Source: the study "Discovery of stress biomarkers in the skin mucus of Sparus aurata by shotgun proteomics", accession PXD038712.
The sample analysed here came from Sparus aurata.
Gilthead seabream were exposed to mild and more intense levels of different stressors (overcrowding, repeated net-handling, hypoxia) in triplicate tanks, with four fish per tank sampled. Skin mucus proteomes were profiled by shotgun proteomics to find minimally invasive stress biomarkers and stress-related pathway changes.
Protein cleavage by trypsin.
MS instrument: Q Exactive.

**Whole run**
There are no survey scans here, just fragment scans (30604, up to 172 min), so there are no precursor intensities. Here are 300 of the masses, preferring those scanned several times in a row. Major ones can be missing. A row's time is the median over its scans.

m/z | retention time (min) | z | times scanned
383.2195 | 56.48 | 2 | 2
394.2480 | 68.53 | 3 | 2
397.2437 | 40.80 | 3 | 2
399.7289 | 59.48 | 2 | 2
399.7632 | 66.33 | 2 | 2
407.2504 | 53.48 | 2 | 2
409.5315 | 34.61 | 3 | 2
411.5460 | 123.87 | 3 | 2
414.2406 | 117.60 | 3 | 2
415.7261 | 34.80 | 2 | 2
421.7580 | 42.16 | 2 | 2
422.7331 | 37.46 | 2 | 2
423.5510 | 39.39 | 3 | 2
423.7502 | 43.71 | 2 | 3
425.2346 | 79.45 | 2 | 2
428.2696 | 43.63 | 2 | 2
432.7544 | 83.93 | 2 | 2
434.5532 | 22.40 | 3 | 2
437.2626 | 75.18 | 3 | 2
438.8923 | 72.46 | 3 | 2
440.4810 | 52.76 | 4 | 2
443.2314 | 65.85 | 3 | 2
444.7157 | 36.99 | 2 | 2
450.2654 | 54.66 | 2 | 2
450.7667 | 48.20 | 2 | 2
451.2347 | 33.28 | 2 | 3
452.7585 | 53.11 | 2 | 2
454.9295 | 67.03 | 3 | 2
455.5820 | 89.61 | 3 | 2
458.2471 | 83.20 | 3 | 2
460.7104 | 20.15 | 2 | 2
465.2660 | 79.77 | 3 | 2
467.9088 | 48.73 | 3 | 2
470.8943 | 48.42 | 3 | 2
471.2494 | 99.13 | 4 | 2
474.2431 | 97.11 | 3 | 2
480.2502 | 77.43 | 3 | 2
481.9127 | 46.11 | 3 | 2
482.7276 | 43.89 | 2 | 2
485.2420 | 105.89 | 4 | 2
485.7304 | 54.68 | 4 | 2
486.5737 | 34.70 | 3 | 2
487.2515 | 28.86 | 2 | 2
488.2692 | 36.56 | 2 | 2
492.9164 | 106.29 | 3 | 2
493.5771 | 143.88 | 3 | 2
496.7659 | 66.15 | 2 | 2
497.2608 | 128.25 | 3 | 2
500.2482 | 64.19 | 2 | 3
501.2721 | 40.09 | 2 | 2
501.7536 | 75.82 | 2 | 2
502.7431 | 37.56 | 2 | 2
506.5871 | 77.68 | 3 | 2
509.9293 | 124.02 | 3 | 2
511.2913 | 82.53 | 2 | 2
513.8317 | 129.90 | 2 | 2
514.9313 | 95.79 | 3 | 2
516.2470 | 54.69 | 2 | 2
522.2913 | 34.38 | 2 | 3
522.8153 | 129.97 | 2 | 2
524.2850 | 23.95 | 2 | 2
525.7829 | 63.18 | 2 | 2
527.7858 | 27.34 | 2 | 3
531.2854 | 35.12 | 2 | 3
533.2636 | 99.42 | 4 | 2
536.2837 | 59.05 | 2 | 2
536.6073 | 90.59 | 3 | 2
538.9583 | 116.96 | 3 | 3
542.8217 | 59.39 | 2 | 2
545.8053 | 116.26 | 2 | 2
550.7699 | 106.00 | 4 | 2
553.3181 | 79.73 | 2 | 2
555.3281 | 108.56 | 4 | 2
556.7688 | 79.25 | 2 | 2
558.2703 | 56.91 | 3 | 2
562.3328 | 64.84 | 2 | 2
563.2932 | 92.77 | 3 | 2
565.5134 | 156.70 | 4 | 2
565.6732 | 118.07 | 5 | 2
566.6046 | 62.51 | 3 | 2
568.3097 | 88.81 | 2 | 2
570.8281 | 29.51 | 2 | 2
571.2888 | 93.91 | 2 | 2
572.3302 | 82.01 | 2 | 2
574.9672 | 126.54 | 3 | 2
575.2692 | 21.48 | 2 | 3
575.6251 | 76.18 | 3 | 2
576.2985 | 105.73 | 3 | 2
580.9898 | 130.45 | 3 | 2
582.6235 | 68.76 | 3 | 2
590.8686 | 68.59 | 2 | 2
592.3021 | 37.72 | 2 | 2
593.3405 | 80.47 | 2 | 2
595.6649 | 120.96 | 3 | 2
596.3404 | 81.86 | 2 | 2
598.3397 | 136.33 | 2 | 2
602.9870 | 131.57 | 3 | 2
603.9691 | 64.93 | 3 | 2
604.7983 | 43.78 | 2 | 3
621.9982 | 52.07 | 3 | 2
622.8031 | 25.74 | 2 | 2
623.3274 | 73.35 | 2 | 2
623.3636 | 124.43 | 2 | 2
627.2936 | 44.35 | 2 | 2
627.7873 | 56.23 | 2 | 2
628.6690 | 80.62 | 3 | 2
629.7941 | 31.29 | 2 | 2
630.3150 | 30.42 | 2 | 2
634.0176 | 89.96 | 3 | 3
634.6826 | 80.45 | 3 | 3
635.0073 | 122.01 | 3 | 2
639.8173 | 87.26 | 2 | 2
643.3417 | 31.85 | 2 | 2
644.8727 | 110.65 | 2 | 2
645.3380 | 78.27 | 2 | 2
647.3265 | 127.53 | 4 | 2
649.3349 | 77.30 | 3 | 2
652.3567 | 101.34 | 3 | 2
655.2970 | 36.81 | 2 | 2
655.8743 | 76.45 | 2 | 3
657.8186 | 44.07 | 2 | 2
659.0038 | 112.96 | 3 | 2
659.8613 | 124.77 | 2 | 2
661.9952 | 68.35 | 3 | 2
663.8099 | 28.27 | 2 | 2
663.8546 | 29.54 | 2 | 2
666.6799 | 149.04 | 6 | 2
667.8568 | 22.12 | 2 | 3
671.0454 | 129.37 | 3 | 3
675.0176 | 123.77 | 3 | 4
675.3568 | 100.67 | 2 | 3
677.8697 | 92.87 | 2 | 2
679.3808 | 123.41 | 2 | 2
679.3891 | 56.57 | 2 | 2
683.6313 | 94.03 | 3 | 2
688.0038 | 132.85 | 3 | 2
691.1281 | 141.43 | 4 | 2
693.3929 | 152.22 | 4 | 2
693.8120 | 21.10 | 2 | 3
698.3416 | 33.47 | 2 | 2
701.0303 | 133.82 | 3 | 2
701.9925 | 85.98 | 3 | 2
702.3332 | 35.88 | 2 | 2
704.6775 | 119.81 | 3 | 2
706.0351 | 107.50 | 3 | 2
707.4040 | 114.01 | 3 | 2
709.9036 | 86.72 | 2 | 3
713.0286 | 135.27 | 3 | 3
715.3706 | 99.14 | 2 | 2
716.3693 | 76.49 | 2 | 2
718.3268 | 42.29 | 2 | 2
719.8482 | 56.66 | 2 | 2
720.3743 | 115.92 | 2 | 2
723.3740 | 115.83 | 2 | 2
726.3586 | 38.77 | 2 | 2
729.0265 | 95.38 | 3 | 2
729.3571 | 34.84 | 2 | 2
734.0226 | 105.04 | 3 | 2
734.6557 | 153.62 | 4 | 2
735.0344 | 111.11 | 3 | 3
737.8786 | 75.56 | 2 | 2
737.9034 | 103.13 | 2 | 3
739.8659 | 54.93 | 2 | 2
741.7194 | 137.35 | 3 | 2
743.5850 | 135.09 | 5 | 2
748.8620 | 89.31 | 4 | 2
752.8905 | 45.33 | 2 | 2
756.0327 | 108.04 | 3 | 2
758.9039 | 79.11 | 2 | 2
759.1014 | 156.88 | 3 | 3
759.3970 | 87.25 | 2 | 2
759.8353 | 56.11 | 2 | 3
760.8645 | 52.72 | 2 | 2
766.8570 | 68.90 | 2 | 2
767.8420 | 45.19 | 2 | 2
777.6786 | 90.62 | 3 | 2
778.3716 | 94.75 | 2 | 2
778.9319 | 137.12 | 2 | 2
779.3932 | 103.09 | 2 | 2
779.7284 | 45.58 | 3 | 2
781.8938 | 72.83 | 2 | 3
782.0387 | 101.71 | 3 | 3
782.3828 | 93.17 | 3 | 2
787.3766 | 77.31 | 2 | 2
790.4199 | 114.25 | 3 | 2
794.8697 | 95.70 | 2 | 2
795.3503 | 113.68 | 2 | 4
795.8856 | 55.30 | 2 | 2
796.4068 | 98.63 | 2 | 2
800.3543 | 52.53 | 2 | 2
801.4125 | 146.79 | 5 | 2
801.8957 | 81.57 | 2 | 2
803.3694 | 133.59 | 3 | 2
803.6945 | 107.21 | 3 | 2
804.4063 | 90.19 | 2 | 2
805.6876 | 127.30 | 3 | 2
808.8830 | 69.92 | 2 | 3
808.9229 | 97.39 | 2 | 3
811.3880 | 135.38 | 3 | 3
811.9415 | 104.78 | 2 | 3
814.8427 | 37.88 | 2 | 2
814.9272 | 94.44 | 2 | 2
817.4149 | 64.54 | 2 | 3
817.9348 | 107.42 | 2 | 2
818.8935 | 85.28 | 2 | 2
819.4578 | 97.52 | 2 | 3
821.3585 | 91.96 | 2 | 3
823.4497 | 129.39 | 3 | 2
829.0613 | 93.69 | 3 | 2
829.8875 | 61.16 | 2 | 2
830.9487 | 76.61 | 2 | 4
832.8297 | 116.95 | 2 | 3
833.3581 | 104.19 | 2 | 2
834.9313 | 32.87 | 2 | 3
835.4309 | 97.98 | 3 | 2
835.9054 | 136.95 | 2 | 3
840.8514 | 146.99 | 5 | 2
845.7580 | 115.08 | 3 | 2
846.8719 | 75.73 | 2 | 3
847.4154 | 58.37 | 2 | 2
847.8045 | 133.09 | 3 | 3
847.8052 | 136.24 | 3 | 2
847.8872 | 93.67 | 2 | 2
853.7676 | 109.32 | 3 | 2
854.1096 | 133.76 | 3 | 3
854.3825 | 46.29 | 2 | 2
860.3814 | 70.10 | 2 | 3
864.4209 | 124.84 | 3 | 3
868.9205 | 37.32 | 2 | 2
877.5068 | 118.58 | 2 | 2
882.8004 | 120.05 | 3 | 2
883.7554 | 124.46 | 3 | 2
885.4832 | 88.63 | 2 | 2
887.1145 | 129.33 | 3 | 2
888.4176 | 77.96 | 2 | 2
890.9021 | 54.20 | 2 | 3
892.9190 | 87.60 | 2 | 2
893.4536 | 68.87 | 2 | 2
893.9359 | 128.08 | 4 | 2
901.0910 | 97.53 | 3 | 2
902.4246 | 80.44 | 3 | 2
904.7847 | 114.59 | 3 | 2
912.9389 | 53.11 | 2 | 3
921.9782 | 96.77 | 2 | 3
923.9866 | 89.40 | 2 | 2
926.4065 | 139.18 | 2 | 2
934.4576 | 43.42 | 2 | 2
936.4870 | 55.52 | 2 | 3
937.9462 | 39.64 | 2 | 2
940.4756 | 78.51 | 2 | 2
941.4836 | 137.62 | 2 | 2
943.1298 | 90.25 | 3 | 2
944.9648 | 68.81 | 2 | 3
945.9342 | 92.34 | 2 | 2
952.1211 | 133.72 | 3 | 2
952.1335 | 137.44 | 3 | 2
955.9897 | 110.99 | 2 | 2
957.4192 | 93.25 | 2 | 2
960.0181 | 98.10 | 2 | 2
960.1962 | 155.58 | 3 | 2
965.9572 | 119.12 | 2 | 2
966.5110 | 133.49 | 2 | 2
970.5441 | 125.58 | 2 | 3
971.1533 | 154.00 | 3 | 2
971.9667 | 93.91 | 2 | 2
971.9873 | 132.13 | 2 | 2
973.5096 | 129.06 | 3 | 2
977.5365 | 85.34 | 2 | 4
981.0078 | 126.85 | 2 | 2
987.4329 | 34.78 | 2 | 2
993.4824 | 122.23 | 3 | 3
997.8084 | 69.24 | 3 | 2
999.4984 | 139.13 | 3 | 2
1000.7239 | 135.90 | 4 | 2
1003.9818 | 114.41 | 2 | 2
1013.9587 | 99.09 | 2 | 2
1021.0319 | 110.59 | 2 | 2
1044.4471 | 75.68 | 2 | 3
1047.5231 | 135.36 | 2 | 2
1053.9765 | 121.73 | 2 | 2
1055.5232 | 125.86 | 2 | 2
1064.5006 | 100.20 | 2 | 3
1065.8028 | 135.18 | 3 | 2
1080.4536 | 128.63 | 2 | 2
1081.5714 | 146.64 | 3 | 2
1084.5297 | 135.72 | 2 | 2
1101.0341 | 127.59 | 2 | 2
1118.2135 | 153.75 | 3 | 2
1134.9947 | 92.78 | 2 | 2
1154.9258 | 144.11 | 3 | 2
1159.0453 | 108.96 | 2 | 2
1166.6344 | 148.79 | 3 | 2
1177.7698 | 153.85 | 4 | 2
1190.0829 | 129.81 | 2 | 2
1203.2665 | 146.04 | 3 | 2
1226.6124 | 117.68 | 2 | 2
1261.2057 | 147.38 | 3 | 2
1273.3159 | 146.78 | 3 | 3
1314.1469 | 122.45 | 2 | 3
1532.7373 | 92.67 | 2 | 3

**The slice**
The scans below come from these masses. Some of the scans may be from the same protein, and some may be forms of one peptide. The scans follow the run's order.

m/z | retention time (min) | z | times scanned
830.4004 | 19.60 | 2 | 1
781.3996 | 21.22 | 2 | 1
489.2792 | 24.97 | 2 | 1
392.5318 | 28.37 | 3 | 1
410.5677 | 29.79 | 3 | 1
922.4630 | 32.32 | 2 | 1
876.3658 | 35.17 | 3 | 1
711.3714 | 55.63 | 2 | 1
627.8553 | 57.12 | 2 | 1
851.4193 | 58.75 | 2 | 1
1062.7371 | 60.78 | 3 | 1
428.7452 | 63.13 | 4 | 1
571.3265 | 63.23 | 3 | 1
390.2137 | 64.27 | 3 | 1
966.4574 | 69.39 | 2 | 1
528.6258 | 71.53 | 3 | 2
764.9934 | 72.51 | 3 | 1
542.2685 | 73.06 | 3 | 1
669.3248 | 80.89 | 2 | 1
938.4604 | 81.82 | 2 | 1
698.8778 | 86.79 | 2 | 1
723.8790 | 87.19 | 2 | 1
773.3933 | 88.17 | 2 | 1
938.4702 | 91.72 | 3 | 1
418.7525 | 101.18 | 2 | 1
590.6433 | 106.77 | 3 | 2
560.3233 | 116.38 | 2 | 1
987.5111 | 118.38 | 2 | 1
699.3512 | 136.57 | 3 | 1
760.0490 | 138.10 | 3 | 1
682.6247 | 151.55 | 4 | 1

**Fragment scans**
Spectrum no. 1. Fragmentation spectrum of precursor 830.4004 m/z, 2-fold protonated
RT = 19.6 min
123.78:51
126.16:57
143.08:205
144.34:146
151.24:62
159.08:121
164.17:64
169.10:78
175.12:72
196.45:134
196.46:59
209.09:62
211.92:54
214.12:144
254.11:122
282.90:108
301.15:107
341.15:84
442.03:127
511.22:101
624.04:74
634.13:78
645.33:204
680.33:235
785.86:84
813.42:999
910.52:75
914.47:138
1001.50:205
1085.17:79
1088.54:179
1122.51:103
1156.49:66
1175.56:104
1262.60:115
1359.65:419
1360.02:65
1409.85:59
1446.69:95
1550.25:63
Explained peaks: 813.42 y8 | 1359.65 y14 | 680.33 y14^2 | 143.08 b2 | 1001.50 y10 | 645.33 y6 | 1088.54 y11 | 214.12 b3 | 914.47 y9 | 159.08 AS internal | 1262.60 y13 | 301.15 b4 | 1175.56 y12 | 1446.69 y15 | 169.10 PA internal | 175.12 y1
Peptide call: AAASPSSSSTPAPASSQR (0.99)

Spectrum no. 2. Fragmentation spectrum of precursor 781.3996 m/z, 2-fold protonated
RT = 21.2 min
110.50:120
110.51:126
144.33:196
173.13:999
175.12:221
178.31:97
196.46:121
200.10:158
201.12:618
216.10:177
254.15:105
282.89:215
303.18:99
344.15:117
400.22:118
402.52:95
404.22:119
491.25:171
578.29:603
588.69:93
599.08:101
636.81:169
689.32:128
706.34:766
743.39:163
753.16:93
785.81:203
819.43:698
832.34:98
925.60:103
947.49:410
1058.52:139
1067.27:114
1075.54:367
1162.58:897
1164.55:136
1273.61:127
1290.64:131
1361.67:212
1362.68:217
Explained peaks: 173.13 a2 | 1162.58 y10 | 706.34 y6 | 819.43 y7 | 201.12 b2 | 578.29 y5 | 947.49 y8 | 1075.54 y9 | 175.12 y1 | 1362.68 y12 isotope | 1361.67 y12 | 216.10 QS internal | 491.25 y4 | 636.81 y11-18^2 | 200.10 AQ internal | 1058.52 y9-17 | 1290.64 y11 | 689.32 y6-17 | 1273.61 y11-17 | 404.22 y3 | 400.22 b4 | 344.15 QSQ internal | 254.15 b3-18 | 303.18 y2
Peptide call: TVAQSQQIQSSTQR (0.99)

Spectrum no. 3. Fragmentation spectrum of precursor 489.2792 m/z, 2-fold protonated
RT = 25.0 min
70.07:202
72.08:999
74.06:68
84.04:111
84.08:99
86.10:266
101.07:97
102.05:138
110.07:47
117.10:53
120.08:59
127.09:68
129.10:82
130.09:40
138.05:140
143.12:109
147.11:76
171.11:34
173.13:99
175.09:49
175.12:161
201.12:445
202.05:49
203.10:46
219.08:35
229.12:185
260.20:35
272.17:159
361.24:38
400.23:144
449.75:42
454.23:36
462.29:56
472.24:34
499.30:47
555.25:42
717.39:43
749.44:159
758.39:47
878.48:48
Explained peaks: 72.08 immonium V | 201.12 a2 | 86.10 immonium L/I | 229.12 b2 | 749.44 y7 | 102.05 immonium E | 84.04 immonium E-18 | 84.08 immonium K-17 | 129.10 y1-18 | 147.11 y1 | 74.06 immonium T | 462.29 y4 | 878.48 y8 | 203.10 TT internal | 130.09 y1-17 | 361.24 y3 | 260.20 y2
Peptide call: VESTVTTIK (0.99)

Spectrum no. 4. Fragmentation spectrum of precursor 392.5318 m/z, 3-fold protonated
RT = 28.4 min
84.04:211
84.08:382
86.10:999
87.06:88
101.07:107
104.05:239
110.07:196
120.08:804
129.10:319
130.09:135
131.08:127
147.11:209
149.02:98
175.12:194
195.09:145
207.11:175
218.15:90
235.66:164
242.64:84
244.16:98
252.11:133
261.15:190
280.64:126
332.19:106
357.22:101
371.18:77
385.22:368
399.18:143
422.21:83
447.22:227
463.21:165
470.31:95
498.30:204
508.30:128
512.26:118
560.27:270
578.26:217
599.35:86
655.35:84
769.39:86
Explained peaks: 86.10 immonium L/I | 120.08 immonium F | 84.04 immonium E-18 | 110.07 immonium H | 175.12 y1 | 131.08 a2 | 87.06 immonium N | 769.39 y6 | 655.35 y5
Peptide call: ASFTNTELHR (0.90)
Further peaks fit a co-eluting peptide: GHGFITPSDGGK, 3+, precursor 391.53. Ions: 147.11 y1 | 195.09 b2 | 252.11 b3 | 261.15 y3 | 399.18 b4 | 463.21 y5 | 512.26 b5 | 560.27 y6

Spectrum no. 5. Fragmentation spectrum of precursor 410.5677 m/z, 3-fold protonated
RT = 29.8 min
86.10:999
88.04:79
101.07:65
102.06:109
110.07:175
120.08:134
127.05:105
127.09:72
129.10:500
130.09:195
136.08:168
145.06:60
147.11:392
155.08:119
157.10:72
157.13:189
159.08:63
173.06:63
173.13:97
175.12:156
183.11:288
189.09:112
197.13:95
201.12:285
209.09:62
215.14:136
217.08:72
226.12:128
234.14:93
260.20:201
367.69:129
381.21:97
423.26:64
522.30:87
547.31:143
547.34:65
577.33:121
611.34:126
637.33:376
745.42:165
Explained peaks: 86.10 immonium L/I | 129.10 y1-18 | 147.11 y1 | 130.09 y1-17 | 745.42 y7 | 215.14 a2 | 120.08 immonium F | 577.33 y5 | 102.06 immonium E | 381.21 y3 | 234.14 y2
Peptide call: LENKPAPVFSK (0.99)

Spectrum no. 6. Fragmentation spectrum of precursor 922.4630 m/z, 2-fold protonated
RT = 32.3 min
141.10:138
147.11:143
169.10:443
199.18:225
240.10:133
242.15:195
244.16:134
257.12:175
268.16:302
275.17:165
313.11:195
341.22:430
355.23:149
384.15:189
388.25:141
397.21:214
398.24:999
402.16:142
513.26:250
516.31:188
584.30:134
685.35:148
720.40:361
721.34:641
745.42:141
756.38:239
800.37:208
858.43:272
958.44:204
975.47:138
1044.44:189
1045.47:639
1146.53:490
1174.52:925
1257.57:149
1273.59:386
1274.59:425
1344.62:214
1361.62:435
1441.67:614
Explained peaks: 1146.53 y10 | 1361.62 y12 | 1274.59 y11 | 199.18 a2 | 800.37 y14-18^2 | 958.44 y8-17 | 516.31 y4 | 275.17 y2 | 355.23 b3 | 1257.57 y11-17 | 147.11 y1 | 388.25 y3 | 745.42 y6 | 975.47 y8
Peptide call: ILQQSQGNDDTQQLQK (0.99)

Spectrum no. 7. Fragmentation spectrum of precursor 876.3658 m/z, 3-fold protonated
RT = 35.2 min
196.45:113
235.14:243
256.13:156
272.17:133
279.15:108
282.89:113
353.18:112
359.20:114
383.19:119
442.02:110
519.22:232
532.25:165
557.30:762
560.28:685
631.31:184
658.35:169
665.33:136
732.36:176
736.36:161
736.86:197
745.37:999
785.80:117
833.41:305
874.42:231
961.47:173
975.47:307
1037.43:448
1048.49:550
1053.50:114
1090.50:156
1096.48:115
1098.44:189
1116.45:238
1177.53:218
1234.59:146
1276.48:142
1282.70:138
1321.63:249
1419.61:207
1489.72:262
Explained peaks: 557.30 y5 | 975.47 y9 | 1116.45 b10 | 874.42 y8 | 1177.53 y11 | 1098.44 b10-18 | 658.35 y6 | 1090.50 y10 | 1276.48 b11 | 272.17 y2 | 383.19 PTSP internal | 359.20 y3 | 353.18 b3-18 | 279.15 y5^2
Peptide call: ELQYHGDDSAC(+57.02)SSSDTESTPTSPR (0.90)

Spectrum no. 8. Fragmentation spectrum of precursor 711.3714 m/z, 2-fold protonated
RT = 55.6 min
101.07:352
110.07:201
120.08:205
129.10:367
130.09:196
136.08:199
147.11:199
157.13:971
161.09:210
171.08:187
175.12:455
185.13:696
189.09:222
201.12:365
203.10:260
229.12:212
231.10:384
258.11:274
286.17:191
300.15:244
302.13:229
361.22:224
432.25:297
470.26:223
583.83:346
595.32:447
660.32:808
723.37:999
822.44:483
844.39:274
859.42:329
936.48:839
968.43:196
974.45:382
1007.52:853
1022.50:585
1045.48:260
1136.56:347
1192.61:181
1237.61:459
Explained peaks: 723.37 y6 | 157.13 a2 | 1007.52 y9 | 936.48 y8 | 185.13 b2 | 822.44 y7 | 1237.61 y11 | 175.12 y1 | 595.32 y5 | 231.10 TE internal | 101.07 immonium Q | 1136.56 y10 | 432.25 y4 | 203.10 TE-28 internal | 302.13 TEA internal | 361.22 y3 | 136.08 immonium Y | 286.17 b3
Peptide call: ALTEANVQYASVR (0.99)
Further peaks fit a co-eluting peptide: TSSTADAQPAWMR, 2+, precursor 711.33. Ions: 189.09 b2 | 660.32 y5 | 859.42 y7 | 974.45 y8 | 1045.48 y9

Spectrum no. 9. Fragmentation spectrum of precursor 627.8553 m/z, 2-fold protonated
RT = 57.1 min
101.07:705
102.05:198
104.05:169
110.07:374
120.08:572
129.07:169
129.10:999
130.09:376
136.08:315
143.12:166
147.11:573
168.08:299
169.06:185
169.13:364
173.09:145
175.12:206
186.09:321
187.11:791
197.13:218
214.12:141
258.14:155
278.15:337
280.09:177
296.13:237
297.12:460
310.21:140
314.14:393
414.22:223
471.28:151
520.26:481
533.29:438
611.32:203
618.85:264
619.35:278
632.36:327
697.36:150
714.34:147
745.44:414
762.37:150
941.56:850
Explained peaks: 129.10 y1-18 | 941.56 y9 | 187.11 VS internal | 101.07 a1 | 147.11 y1 | 297.12 b3-17 | 533.29 y5 | 745.44 y7 | 314.14 b3 | 130.09 y1-17 | 169.13 PV-28 internal | 632.36 y6 | 186.09 b2 | 168.08 b2-18 | 619.35 precursor-18^2 isotope | 618.85 precursor-18^2 | 296.13 b3-18 | 197.13 PV internal | 102.05 immonium E | 169.06 b2-17 | 258.14 y2-18 | 471.28 y9^2 | 310.21 PVL internal
Peptide call: QGQPVLVSGIEK (0.99)

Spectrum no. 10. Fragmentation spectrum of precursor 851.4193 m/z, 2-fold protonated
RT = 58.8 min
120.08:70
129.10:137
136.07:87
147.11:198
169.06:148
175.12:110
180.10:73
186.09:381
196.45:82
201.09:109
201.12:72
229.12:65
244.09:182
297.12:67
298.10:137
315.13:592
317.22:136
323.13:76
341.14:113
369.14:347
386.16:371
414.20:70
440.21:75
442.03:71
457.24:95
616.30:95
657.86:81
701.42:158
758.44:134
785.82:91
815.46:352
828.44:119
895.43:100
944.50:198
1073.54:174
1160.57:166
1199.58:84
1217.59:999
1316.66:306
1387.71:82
Explained peaks: 1217.59 y13 | 315.13 b3 | 186.09 b2 | 386.16 b4 | 815.46 y9 | 369.14 b4-17 | 1316.66 y14 | 944.50 y10 | 147.11 y1 | 244.09 NE internal | 1073.54 y11 | 1160.57 y12 | 701.42 y7 | 169.06 b2-17 | 298.10 b3-17 | 129.10 y1-18 | 317.22 y3 | 758.44 y8 | 341.14 EGGP internal | 201.09 EA internal | 1199.58 y13-18 | 1387.71 y15 | 201.12 SL internal | 414.20 NEAV internal | 297.12 b3-18
Peptide call: ANEAVGSEEGGPSSLGLK (0.99)

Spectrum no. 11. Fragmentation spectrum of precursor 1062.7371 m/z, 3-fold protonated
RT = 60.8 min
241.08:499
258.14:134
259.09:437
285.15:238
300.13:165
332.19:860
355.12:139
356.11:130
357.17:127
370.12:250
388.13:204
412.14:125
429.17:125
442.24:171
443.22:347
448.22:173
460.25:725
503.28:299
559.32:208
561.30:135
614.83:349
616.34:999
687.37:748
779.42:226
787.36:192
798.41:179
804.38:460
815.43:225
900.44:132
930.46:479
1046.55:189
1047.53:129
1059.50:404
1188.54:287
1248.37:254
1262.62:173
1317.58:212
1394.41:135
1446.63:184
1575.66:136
Explained peaks: 616.34 y6 | 332.19 y3 | 687.37 y7 | 460.25 y4 | 241.08 EE-18 internal | 930.46 y9 | 259.09 EE internal | 1059.50 y10 | 443.22 y4-17 | 1188.54 y11 | 1248.37 b11 | 370.12 EEE-18 internal | 285.15 GVQ internal | 815.43 y8 | 1317.58 y12 | 559.32 y5 | 388.13 EEE internal | 1446.63 y13 | 798.41 y8-17 | 442.24 y4-18 | 300.13 b3 | 1575.66 y14 | 1394.41 b12-17 | 258.14 y2-17 | 412.14 b4-17 | 429.17 b4
Peptide call: GNQEDDDDEDDYAEEEEEEDQAGVQGQK (0.99)

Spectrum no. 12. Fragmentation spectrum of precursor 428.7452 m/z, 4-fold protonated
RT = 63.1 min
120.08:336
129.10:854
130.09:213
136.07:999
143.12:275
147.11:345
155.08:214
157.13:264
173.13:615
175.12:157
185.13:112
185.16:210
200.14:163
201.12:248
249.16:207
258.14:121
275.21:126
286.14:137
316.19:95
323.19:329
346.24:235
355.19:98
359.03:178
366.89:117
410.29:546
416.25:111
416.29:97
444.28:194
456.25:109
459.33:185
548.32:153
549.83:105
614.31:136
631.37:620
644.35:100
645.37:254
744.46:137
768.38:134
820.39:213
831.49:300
Explained peaks: 129.10 y1-18 | 631.37 y6 | 147.11 y1 | 831.49 y8 | 346.24 y3 | 130.09 y1-17 | 459.33 y4 | 286.14 IGD internal | 744.46 y7 | 614.31 b5 | 768.38 b7 | 275.21 y2 | 258.14 GIS internal | 366.89 y11^3 | 416.25 y8^2 | 549.83 y11^2 | 355.19 PGIS internal | 316.19 y6^2
Peptide call: IKEENPGISIGDIAKK (0.99)

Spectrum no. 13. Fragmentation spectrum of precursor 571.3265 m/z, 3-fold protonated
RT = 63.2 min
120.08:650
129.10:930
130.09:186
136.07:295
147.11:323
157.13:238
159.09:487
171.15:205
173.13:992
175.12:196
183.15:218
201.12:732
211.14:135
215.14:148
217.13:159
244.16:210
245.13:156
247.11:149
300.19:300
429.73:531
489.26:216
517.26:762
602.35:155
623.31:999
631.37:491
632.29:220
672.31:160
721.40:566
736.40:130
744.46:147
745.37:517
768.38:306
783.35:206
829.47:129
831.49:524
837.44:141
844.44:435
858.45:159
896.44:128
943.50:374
Same neutral mass as scan 12, in a different charge state and at about the same time. Recurring here: scan 12's b7, y1, y6, y7 and y8.
Explained peaks: 129.10 y1-18 | 831.49 y8 | 631.37 y6 | 147.11 y1 | 768.38 b7 | 130.09 y1-17 | 744.46 y7
Peptide call: IKEENPGISIGDIAKK (0.90)
Further peaks fit a co-eluting peptide: SIVVIDPDTGK, 2+, precursor 572.32. Ions: 201.12 b2 | 300.19 b3 | 517.26 y5 | 632.29 y6 | 745.37 y7 | 844.44 y8 | 943.50 y9

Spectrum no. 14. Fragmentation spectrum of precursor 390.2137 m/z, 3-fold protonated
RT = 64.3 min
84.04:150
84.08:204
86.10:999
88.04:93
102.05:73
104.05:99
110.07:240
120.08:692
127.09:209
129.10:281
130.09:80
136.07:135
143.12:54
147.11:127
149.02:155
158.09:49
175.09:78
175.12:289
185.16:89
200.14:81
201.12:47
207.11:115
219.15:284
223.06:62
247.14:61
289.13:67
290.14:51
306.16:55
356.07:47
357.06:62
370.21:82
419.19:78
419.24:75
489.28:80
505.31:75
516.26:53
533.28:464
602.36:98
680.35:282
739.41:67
Explained peaks: 86.10 immonium L/I | 175.12 y1 | 680.35 b6 | 110.07 immonium H | 104.05 immonium M | 602.36 y5 | 370.21 y6^2 | 489.28 y4 | 175.09 a2 | 289.13 a3 | 739.41 y6 | 158.09 y1-17
Peptide call: AMNLHISNLR (0.90)

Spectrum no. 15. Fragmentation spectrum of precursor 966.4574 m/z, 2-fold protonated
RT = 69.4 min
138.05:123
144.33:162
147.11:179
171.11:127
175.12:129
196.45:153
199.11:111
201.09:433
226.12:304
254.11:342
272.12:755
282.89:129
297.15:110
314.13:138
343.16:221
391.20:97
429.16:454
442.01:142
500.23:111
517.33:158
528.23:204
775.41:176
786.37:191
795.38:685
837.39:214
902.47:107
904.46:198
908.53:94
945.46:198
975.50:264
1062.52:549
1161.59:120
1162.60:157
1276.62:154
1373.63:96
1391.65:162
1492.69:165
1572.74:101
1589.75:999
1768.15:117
Explained peaks: 1589.75 y15 | 272.12 b3 | 795.38 y15^2 | 1062.52 y10 | 429.16 PTDD internal | 201.09 b2 | 254.11 b3-18 | 975.50 y9 | 343.16 b4 | 528.23 PTDDV internal | 904.46 y8 | 786.37 y15-18^2 | 147.11 y1 | 775.41 y7 | 1492.69 y14 | 1391.65 y13 | 517.33 y5 | 1162.60 y11 isotope | 1276.62 y12 | 314.13 PTD internal | 171.11 GL internal | 1161.59 y11 | 199.11 PT internal | 1373.63 y13-18
Peptide call: EAAAPTDDVSAEEETGLVK (0.99)

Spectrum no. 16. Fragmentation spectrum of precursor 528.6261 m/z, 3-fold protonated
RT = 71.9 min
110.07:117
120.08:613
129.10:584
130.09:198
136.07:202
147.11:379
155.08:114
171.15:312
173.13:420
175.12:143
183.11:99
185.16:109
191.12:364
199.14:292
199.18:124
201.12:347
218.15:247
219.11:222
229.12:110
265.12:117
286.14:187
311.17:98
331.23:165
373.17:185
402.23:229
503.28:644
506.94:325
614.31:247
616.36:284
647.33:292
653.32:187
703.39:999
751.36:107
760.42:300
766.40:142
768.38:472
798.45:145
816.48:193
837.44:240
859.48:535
Compared with scan 12, this peptide measures about 128.10 Da lighter. The peaks in common include scan 12's b5, b7 and y1. Shifted by that mass: scan 12's y3 to 218.15 (y2 here), y4 to 331.23 (y3 here), y6 to 503.28 (y5 here), y7 to 616.36 (y6 here), y8 to 703.39 (y7 here).
Explained peaks: 703.39 y7 | 503.28 y5 | 129.10 y1-18 | 768.38 b7 | 147.11 y1 | 201.12 y2-17 | 616.36 y6 | 218.15 y2 | 614.31 b5 | 130.09 y1-17 | 816.48 y8 | 286.14 IGD internal | 373.17 SIGD internal | 331.23 y3 | 751.36 b7-17
Peptide call: IKEENPGISIGDIAK (0.99)

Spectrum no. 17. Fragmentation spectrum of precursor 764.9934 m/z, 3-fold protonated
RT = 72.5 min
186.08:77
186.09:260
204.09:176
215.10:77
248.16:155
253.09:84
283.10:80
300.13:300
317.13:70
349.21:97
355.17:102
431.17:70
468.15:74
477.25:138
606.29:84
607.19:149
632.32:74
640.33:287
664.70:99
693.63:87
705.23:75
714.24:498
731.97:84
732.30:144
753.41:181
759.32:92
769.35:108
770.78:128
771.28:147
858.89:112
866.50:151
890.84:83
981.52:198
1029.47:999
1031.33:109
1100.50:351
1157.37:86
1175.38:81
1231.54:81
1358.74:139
Explained peaks: 640.33 y6 | 981.52 y9 | 753.41 y7 | 248.16 y2 | 866.50 y8 | 771.28 b14^2 isotope | 732.30 y20^3 isotope | 770.78 b14^2 | 858.89 y16^2 | 1031.33 b9 | 349.21 y3 | 759.32 precursor-17^3 | 693.63 y19^3 | 1157.37 b11-18 | 731.97 y20^3 | 1175.38 b11 | 215.10 b2 | 705.23 b13-18^2
Peptide call: VDC(+57.02)SDHDSDGSHDLIGSFTTK (0.99)
Further peaks fit a co-eluting peptide: ANNMAPYYEGLC(+57.02)K, 2+, precursor 765.84. Ions: 186.09 b2 | 300.13 b3 | 431.17 b4 | 477.25 y4 | 606.29 y5 | 769.35 y6 | 1029.47 y8 | 1100.50 y9 | 1231.54 y10

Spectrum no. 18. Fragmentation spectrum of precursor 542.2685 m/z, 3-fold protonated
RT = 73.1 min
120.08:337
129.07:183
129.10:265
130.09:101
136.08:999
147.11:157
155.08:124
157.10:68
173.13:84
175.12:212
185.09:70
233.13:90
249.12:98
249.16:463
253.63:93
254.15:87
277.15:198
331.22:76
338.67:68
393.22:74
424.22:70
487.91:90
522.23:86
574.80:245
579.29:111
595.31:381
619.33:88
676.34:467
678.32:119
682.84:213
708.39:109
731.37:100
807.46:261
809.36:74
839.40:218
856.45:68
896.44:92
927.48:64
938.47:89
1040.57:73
Explained peaks: 136.08 immonium Y | 574.80 y9^2 | 682.84 y11^2 | 175.12 y1 | 731.37 y12^2 | 487.91 y12^3 | 233.13 a2 | 331.22 y2
Peptide call: YPSEPYITLDDRR (0.90)

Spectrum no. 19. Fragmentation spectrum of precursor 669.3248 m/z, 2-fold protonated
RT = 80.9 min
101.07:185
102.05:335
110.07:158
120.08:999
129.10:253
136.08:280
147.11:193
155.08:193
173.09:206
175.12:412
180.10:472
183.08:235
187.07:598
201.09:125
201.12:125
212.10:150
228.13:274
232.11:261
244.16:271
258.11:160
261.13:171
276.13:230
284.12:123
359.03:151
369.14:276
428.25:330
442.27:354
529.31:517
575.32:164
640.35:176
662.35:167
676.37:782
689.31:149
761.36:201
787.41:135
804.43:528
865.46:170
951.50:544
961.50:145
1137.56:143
Explained peaks: 120.08 immonium F | 676.37 y6 | 187.07 GE internal | 951.50 y8 | 804.43 y7 | 529.31 y5 | 175.12 y1 | 442.27 y4 | 102.05 a1 | 369.14 b4-18 | 183.08 b2-18 | 276.13 FQ internal | 173.09 a2 | 101.07 immonium Q | 258.11 b3 | 1137.56 y10 | 787.41 y7-17 | 201.09 b2
Peptide call: EAGEFQFSPAVR (0.99)

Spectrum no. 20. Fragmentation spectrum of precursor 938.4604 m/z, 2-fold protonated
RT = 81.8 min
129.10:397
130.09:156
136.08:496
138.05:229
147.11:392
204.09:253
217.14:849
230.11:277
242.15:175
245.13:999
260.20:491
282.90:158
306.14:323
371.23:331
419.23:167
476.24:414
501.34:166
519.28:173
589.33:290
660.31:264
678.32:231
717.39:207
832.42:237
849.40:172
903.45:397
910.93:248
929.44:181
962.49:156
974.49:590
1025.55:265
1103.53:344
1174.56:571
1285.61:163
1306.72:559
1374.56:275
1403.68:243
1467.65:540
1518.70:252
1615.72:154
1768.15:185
Explained peaks: 245.13 b2 | 217.14 a2 | 974.49 y10 | 1174.56 y12 | 476.24 y5 | 903.45 y9 | 129.10 y1-18 | 147.11 y1 | 1103.53 y11 | 589.33 y6 | 230.11 TQ internal | 1518.70 y15 | 1403.68 y14 | 832.42 y8 | 717.39 y7 | 929.44 precursor-18^2 | 242.15 QL internal | 419.23 y4 | 1285.61 y13-17 | 130.09 y1-17
Peptide call: MLIDTQAEAADQLGTNGK (0.99)

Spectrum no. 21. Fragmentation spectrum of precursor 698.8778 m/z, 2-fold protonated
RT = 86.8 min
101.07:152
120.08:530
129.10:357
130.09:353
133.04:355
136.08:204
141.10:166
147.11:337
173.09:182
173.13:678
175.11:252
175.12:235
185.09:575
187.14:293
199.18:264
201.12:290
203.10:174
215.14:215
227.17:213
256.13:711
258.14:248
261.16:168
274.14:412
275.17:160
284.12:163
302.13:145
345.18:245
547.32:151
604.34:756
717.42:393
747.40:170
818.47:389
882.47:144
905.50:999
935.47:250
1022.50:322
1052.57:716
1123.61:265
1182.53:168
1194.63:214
Explained peaks: 905.50 y9 | 604.34 y6 | 1052.57 y10 | 256.13 b3-18 | 185.09 b2-18 | 120.08 immonium F | 274.14 b3 | 717.42 y7 | 818.47 y8 | 187.14 TL-28 internal | 1123.61 y11 | 175.11 a2 | 258.14 LGS internal | 345.18 b4 | 175.12 y1 | 215.14 TL internal | 1194.63 y12 | 173.09 TA internal | 203.10 b2 | 547.32 y5
Peptide call: TTAAFSTLGSAITR (0.99)

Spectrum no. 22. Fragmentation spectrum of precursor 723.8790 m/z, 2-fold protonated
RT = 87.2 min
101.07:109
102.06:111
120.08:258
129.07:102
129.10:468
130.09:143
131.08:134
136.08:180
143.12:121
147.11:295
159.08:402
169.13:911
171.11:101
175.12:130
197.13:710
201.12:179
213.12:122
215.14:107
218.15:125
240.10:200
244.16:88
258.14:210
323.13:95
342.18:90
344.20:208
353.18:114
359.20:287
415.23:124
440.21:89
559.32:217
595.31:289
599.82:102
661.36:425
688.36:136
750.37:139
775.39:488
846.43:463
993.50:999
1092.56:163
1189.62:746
Explained peaks: 993.50 y9 | 169.13 VP-28 internal | 1189.62 y11 | 197.13 VP internal | 775.39 y7 | 846.43 y8 | 159.08 b2 | 595.31 y11^2 | 359.20 y3 | 120.08 immonium F | 559.32 y5 | 258.14 b3 | 344.20 PVF internal | 201.12 SL internal | 1092.56 y10 | 688.36 y6 | 131.08 a2 | 175.12 y1 | 415.23 PVFA internal | 143.12 AV-28 internal | 102.06 immonium E | 171.11 AV internal | 342.18 y3-17
Peptide call: SAVPVFASESLPSR (0.90)

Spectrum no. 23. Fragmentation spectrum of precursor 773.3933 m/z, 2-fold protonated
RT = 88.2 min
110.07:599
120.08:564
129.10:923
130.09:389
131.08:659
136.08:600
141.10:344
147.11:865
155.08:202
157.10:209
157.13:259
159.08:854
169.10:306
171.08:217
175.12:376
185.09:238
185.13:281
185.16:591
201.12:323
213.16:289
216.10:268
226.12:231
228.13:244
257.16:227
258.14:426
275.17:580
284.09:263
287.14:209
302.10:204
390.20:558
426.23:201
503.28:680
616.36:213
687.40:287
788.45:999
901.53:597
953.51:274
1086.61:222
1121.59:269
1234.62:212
Explained peaks: 788.45 y7 | 129.10 y1-18 | 147.11 y1 | 159.08 b2 | 503.28 y4 | 131.08 a2 | 901.53 y8 | 275.17 y2 | 390.20 y3 | 258.14 y2-17 | 130.09 y1-17 | 687.40 y6 | 185.13 AI internal | 284.09 EGD-18 internal | 157.13 AI-28 internal | 257.16 y2-18 | 1086.61 y10 | 616.36 y5 | 302.10 EGD internal
Peptide call: SAEGDGQITAILDQK (0.99)

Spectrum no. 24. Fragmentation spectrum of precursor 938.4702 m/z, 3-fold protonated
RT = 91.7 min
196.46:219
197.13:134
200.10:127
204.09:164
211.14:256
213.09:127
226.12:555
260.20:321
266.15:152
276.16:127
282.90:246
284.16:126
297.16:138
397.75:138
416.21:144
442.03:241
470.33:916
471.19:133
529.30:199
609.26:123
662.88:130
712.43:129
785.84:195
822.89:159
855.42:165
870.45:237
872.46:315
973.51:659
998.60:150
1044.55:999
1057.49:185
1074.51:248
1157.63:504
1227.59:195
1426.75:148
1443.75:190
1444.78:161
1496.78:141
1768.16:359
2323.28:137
Explained peaks: 1044.55 y9 | 470.33 y4 | 973.51 y8 | 226.12 PQ internal | 1157.63 y10 | 260.20 y2 | 872.46 y7 | 211.14 PL internal | 1074.51 b10 | 870.45 y17^2 | 529.30 b5 | 1443.75 y14 | 855.42 b8-18 | 416.21 b4 | 1496.78 y15-18 | 297.16 PQA internal | 712.43 y6 | 200.10 QA internal | 284.16 b3-18
Peptide call: LSTNLDTQSNPQAGTGAIATC(+57.02)NQPLLK (0.90)

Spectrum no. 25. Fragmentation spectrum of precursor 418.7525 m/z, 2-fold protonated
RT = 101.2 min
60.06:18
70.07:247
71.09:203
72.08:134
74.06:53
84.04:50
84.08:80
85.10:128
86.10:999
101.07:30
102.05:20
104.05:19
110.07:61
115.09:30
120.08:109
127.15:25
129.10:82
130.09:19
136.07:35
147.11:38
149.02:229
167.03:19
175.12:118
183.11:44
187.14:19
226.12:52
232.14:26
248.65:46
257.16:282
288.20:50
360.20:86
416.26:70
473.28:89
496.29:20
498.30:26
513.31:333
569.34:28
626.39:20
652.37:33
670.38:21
Explained peaks: 86.10 immonium L/I | 513.31 y4 | 257.16 y4^2 | 70.07 immonium P | 72.08 immonium V | 175.12 y1 | 416.26 y3 | 226.12 PQ internal | 288.20 y2 | 84.04 a1 | 248.65 y4-17^2 | 183.11 a2 | 101.07 immonium Q | 496.29 y4-17 | 626.39 y5
Peptide call: (-17.03)-QVLPQLR (0.99)

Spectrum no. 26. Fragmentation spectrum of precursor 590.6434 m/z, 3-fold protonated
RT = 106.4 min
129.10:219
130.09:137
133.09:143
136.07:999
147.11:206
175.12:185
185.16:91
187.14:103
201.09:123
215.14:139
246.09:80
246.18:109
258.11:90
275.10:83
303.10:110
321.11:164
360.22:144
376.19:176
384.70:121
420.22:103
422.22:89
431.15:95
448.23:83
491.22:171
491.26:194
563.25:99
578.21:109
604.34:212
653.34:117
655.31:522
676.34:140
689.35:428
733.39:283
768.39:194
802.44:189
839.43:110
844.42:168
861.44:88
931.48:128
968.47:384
Explained peaks: 655.31 b6 | 689.35 y6 | 968.47 b9 | 768.39 b7 | 802.44 y7 | 175.12 y1 | 376.19 y3 | 491.22 y4 | 931.48 y8 | 384.70 b7^2 | 839.43 b8 | 420.22 b8^2
Peptide call: NRSPAEIAELVVDNSR (0.99)

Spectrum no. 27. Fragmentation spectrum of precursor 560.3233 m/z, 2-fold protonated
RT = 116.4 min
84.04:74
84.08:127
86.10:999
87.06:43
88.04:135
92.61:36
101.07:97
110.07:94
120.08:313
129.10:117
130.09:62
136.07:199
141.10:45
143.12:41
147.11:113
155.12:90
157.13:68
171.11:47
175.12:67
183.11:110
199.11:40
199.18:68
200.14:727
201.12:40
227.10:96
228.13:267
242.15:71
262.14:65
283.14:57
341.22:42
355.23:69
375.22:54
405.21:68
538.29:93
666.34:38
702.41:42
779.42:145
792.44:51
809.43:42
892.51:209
Explained peaks: 86.10 immonium L/I | 200.14 a2 | 228.13 b2 | 892.51 y7 | 136.07 immonium Y | 779.42 y6 | 88.04 immonium D | 84.08 immonium K-17 | 129.10 y1-18 | 147.11 y1 | 101.07 immonium Q | 538.29 y4 | 84.04 immonium Q-17 | 242.15 LQ internal | 355.23 ILQ internal | 405.21 LQY internal | 262.14 y2 | 130.09 y1-17 | 375.22 y3 | 87.06 a1 | 341.22 b3 | 666.34 y5
Peptide call: NIILQYLDK (0.99)

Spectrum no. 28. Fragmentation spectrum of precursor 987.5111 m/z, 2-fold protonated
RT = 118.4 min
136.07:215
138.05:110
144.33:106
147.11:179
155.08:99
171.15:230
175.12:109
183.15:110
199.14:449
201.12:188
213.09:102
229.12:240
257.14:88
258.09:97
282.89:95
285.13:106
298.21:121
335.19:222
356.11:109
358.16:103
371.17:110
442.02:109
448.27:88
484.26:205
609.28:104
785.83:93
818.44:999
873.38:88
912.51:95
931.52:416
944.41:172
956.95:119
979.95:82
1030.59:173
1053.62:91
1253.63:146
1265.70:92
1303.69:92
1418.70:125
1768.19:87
Explained peaks: 818.44 y7 | 199.14 b2 | 931.52 y8 | 229.12 VE internal | 171.15 a2 | 335.19 y3 | 484.26 LPC(+57.02)L internal | 201.12 IS internal | 147.11 y1 | 1030.59 y9 | 944.41 b9 | 1253.63 b12 | 1418.70 y13 | 298.21 b3 | 371.17 LPC(+57.02) internal | 358.16 VEE internal | 258.09 PC(+57.02) internal | 1303.69 y12 | 873.38 b8 | 448.27 y4
Peptide call: VVVEEDSDAVLPC(+57.02)LISTK (0.99)

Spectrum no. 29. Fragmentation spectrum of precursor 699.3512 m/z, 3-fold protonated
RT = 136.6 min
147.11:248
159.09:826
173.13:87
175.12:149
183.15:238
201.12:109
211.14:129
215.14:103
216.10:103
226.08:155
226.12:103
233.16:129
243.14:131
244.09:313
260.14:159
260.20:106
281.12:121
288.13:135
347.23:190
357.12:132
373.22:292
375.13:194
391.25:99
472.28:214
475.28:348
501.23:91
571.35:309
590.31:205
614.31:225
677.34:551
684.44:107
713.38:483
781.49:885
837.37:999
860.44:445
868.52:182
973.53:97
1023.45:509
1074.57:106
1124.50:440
Explained peaks: -
Peptide call: none found

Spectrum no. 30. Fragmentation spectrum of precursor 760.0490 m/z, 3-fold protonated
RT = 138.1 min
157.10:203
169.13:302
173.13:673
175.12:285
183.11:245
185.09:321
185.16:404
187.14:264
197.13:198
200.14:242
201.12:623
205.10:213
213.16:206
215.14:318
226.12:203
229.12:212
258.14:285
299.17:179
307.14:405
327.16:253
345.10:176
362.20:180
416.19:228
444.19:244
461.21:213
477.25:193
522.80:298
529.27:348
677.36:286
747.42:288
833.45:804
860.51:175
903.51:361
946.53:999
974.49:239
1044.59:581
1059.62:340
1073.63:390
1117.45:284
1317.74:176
Explained peaks: 1044.59 y10 | 522.80 y10^2 | 747.42 y7 | 1117.45 b9-18 | 444.19 b7-18^2 | 345.10 b3 | 860.51 y8
Peptide call: DNDFIYHETVPSLETLASVK (0.60)

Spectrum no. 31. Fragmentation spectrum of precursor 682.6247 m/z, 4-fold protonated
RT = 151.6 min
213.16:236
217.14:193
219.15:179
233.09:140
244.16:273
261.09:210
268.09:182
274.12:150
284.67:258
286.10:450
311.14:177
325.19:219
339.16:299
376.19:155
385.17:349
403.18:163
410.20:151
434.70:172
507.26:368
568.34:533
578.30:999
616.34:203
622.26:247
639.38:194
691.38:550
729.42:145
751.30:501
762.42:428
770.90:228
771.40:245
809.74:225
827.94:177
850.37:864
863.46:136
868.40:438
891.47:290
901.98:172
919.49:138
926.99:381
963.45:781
Explained peaks: 578.30 y5 | 691.38 y6 | 762.42 y7 | 926.99 b17^2 | 507.26 y4 | 891.47 b16^2 | 771.40 b13^2 isotope | 213.16 b2 | 770.90 b13^2 | 376.19 y3-17
Peptide call: VLSWIPSHNHQLQLAGALAIANFAR (0.90)

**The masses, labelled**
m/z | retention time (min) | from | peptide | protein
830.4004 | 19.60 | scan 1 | AAASPSSSSTPAPASSQR | KDM3B
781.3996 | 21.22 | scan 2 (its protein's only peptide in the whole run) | TVAQSQQIQSSTQR | RFC3 (rests on one peptide)
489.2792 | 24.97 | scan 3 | VESTVTTIK | TPD52L1
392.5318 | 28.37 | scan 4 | ASFTNTELHR | PTPN23
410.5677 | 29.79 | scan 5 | LENKPAPVFSK | PUS7
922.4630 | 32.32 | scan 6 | ILQQSQGNDDTQQLQK | NIPBL
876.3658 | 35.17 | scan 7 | ELQYHGDDSAC(+57.02)SSSDTESTPTSPR | LARP6
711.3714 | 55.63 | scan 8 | ALTEANVQYASVR | PTPN23
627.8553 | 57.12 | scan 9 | QGQPVLVSGIEK | KDM3B
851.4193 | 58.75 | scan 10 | ANEAVGSEEGGPSSLGLK | LARP6
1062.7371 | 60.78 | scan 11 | GNQEDDDDEDDYAEEEEEEDQAGVQGQK | ANP32E
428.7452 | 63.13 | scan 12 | IKEENPGISIGDIAKK | HMGB2
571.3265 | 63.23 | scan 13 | IKEENPGISIGDIAKK | HMGB2
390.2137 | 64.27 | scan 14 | AMNLHISNLR | PTPN23
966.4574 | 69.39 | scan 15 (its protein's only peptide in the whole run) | EAAAPTDDVSAEEETGLVK | SIRT6 (rests on one peptide)
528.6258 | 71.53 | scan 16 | IKEENPGISIGDIAK | HMGB2
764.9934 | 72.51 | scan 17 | VDC(+57.02)SDHDSDGSHDLIGSFTTK | CPNE1
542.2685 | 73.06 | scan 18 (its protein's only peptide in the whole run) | YPSEPYITLDDRR | NT5M (rests on one peptide)
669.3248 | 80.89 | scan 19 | EAGEFQFSPAVR | PTPN23
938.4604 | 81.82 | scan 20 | MLIDTQAEAADQLGTNGK | RAP1GDS1
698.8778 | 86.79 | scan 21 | TTAAFSTLGSAITR | TPD52L1
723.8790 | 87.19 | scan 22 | SAVPVFASESLPSR | LARP6
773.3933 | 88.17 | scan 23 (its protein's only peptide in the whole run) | SAEGDGQITAILDQK | RUFY3 (rests on one peptide)
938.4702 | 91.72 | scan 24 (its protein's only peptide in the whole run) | LSTNLDTQSNPQAGTGAIATC(+57.02)NQPLLK | FAM135A (rests on one peptide)
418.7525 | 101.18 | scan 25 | (-17.03)-QVLPQLR | CPNE1
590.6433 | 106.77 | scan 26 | NRSPAEIAELVVDNSR | ANP32E
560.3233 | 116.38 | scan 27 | NIILQYLDK | Zgc:162396 (A0A671VYS5)
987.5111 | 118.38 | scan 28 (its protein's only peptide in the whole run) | VVVEEDSDAVLPC(+57.02)LISTK | CD276 antigen homolog (A0A671X1D0) (rests on one peptide)
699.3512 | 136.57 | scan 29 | unassigned | -
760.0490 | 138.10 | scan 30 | DNDFIYHETVPSLETLASVK (uncertain) | PTPN23, if the peptide is right
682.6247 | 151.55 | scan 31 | VLSWIPSHNHQLQLAGALAIANFAR | RAP1GDS1

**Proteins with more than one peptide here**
- Scans 1 and 9: 2 peptides of Lysine-specific demethylase (KDM3B, A0A671VC46). These scans cover residues 750-767 and 1433-1444 of its 1791 residues.
- Scans 3 and 21: 2 peptides of Tpd52 like 1 (TPD52L1, A0A671WYF9). These scans cover residues 222-235 and 271-279 of its 319 residues.
- Scans 4, 8, 14 and 19: 4 peptides of Tyrosine-protein phosphatase non-receptor type 23 (PTPN23, A0A671VJB7). These scans cover residues 16-27, 510-529 and 631-643 of its 1940 residues. Scan 30 may belong here too.
- Scans 7, 10 and 22: 3 peptides of La ribonucleoprotein 6, translational regulator a (LARP6, A0A671XEV5). These scans cover residues 361-374, 466-483 and 519-542 of its 692 residues.
- Scans 11 and 26: 2 peptides of Acidic leucine-rich nuclear phosphoprotein 32 family member (ANP32E, A0A671UMS9). These scans cover residues 13-28 and 204-231 of its 250 residues.
- Scans 12, 13 and 16: 2 peptides of High mobility group protein B2 (HMGB2, A0A671UQI4). These scans cover residues 113-128 of its 216 residues.
- Scans 17 and 25: 2 peptides of Copine-3 (CPNE1, A0A671YCU1). These scans cover residues 211-231 and 379-385 of its 530 residues.
- Scans 20 and 31: 2 peptides of Rap1 GTPase-GDP dissociation stimulator 1 (RAP1GDS1, A0A671UIR1). These scans cover residues 321-345 and 428-445 of its 607 residues.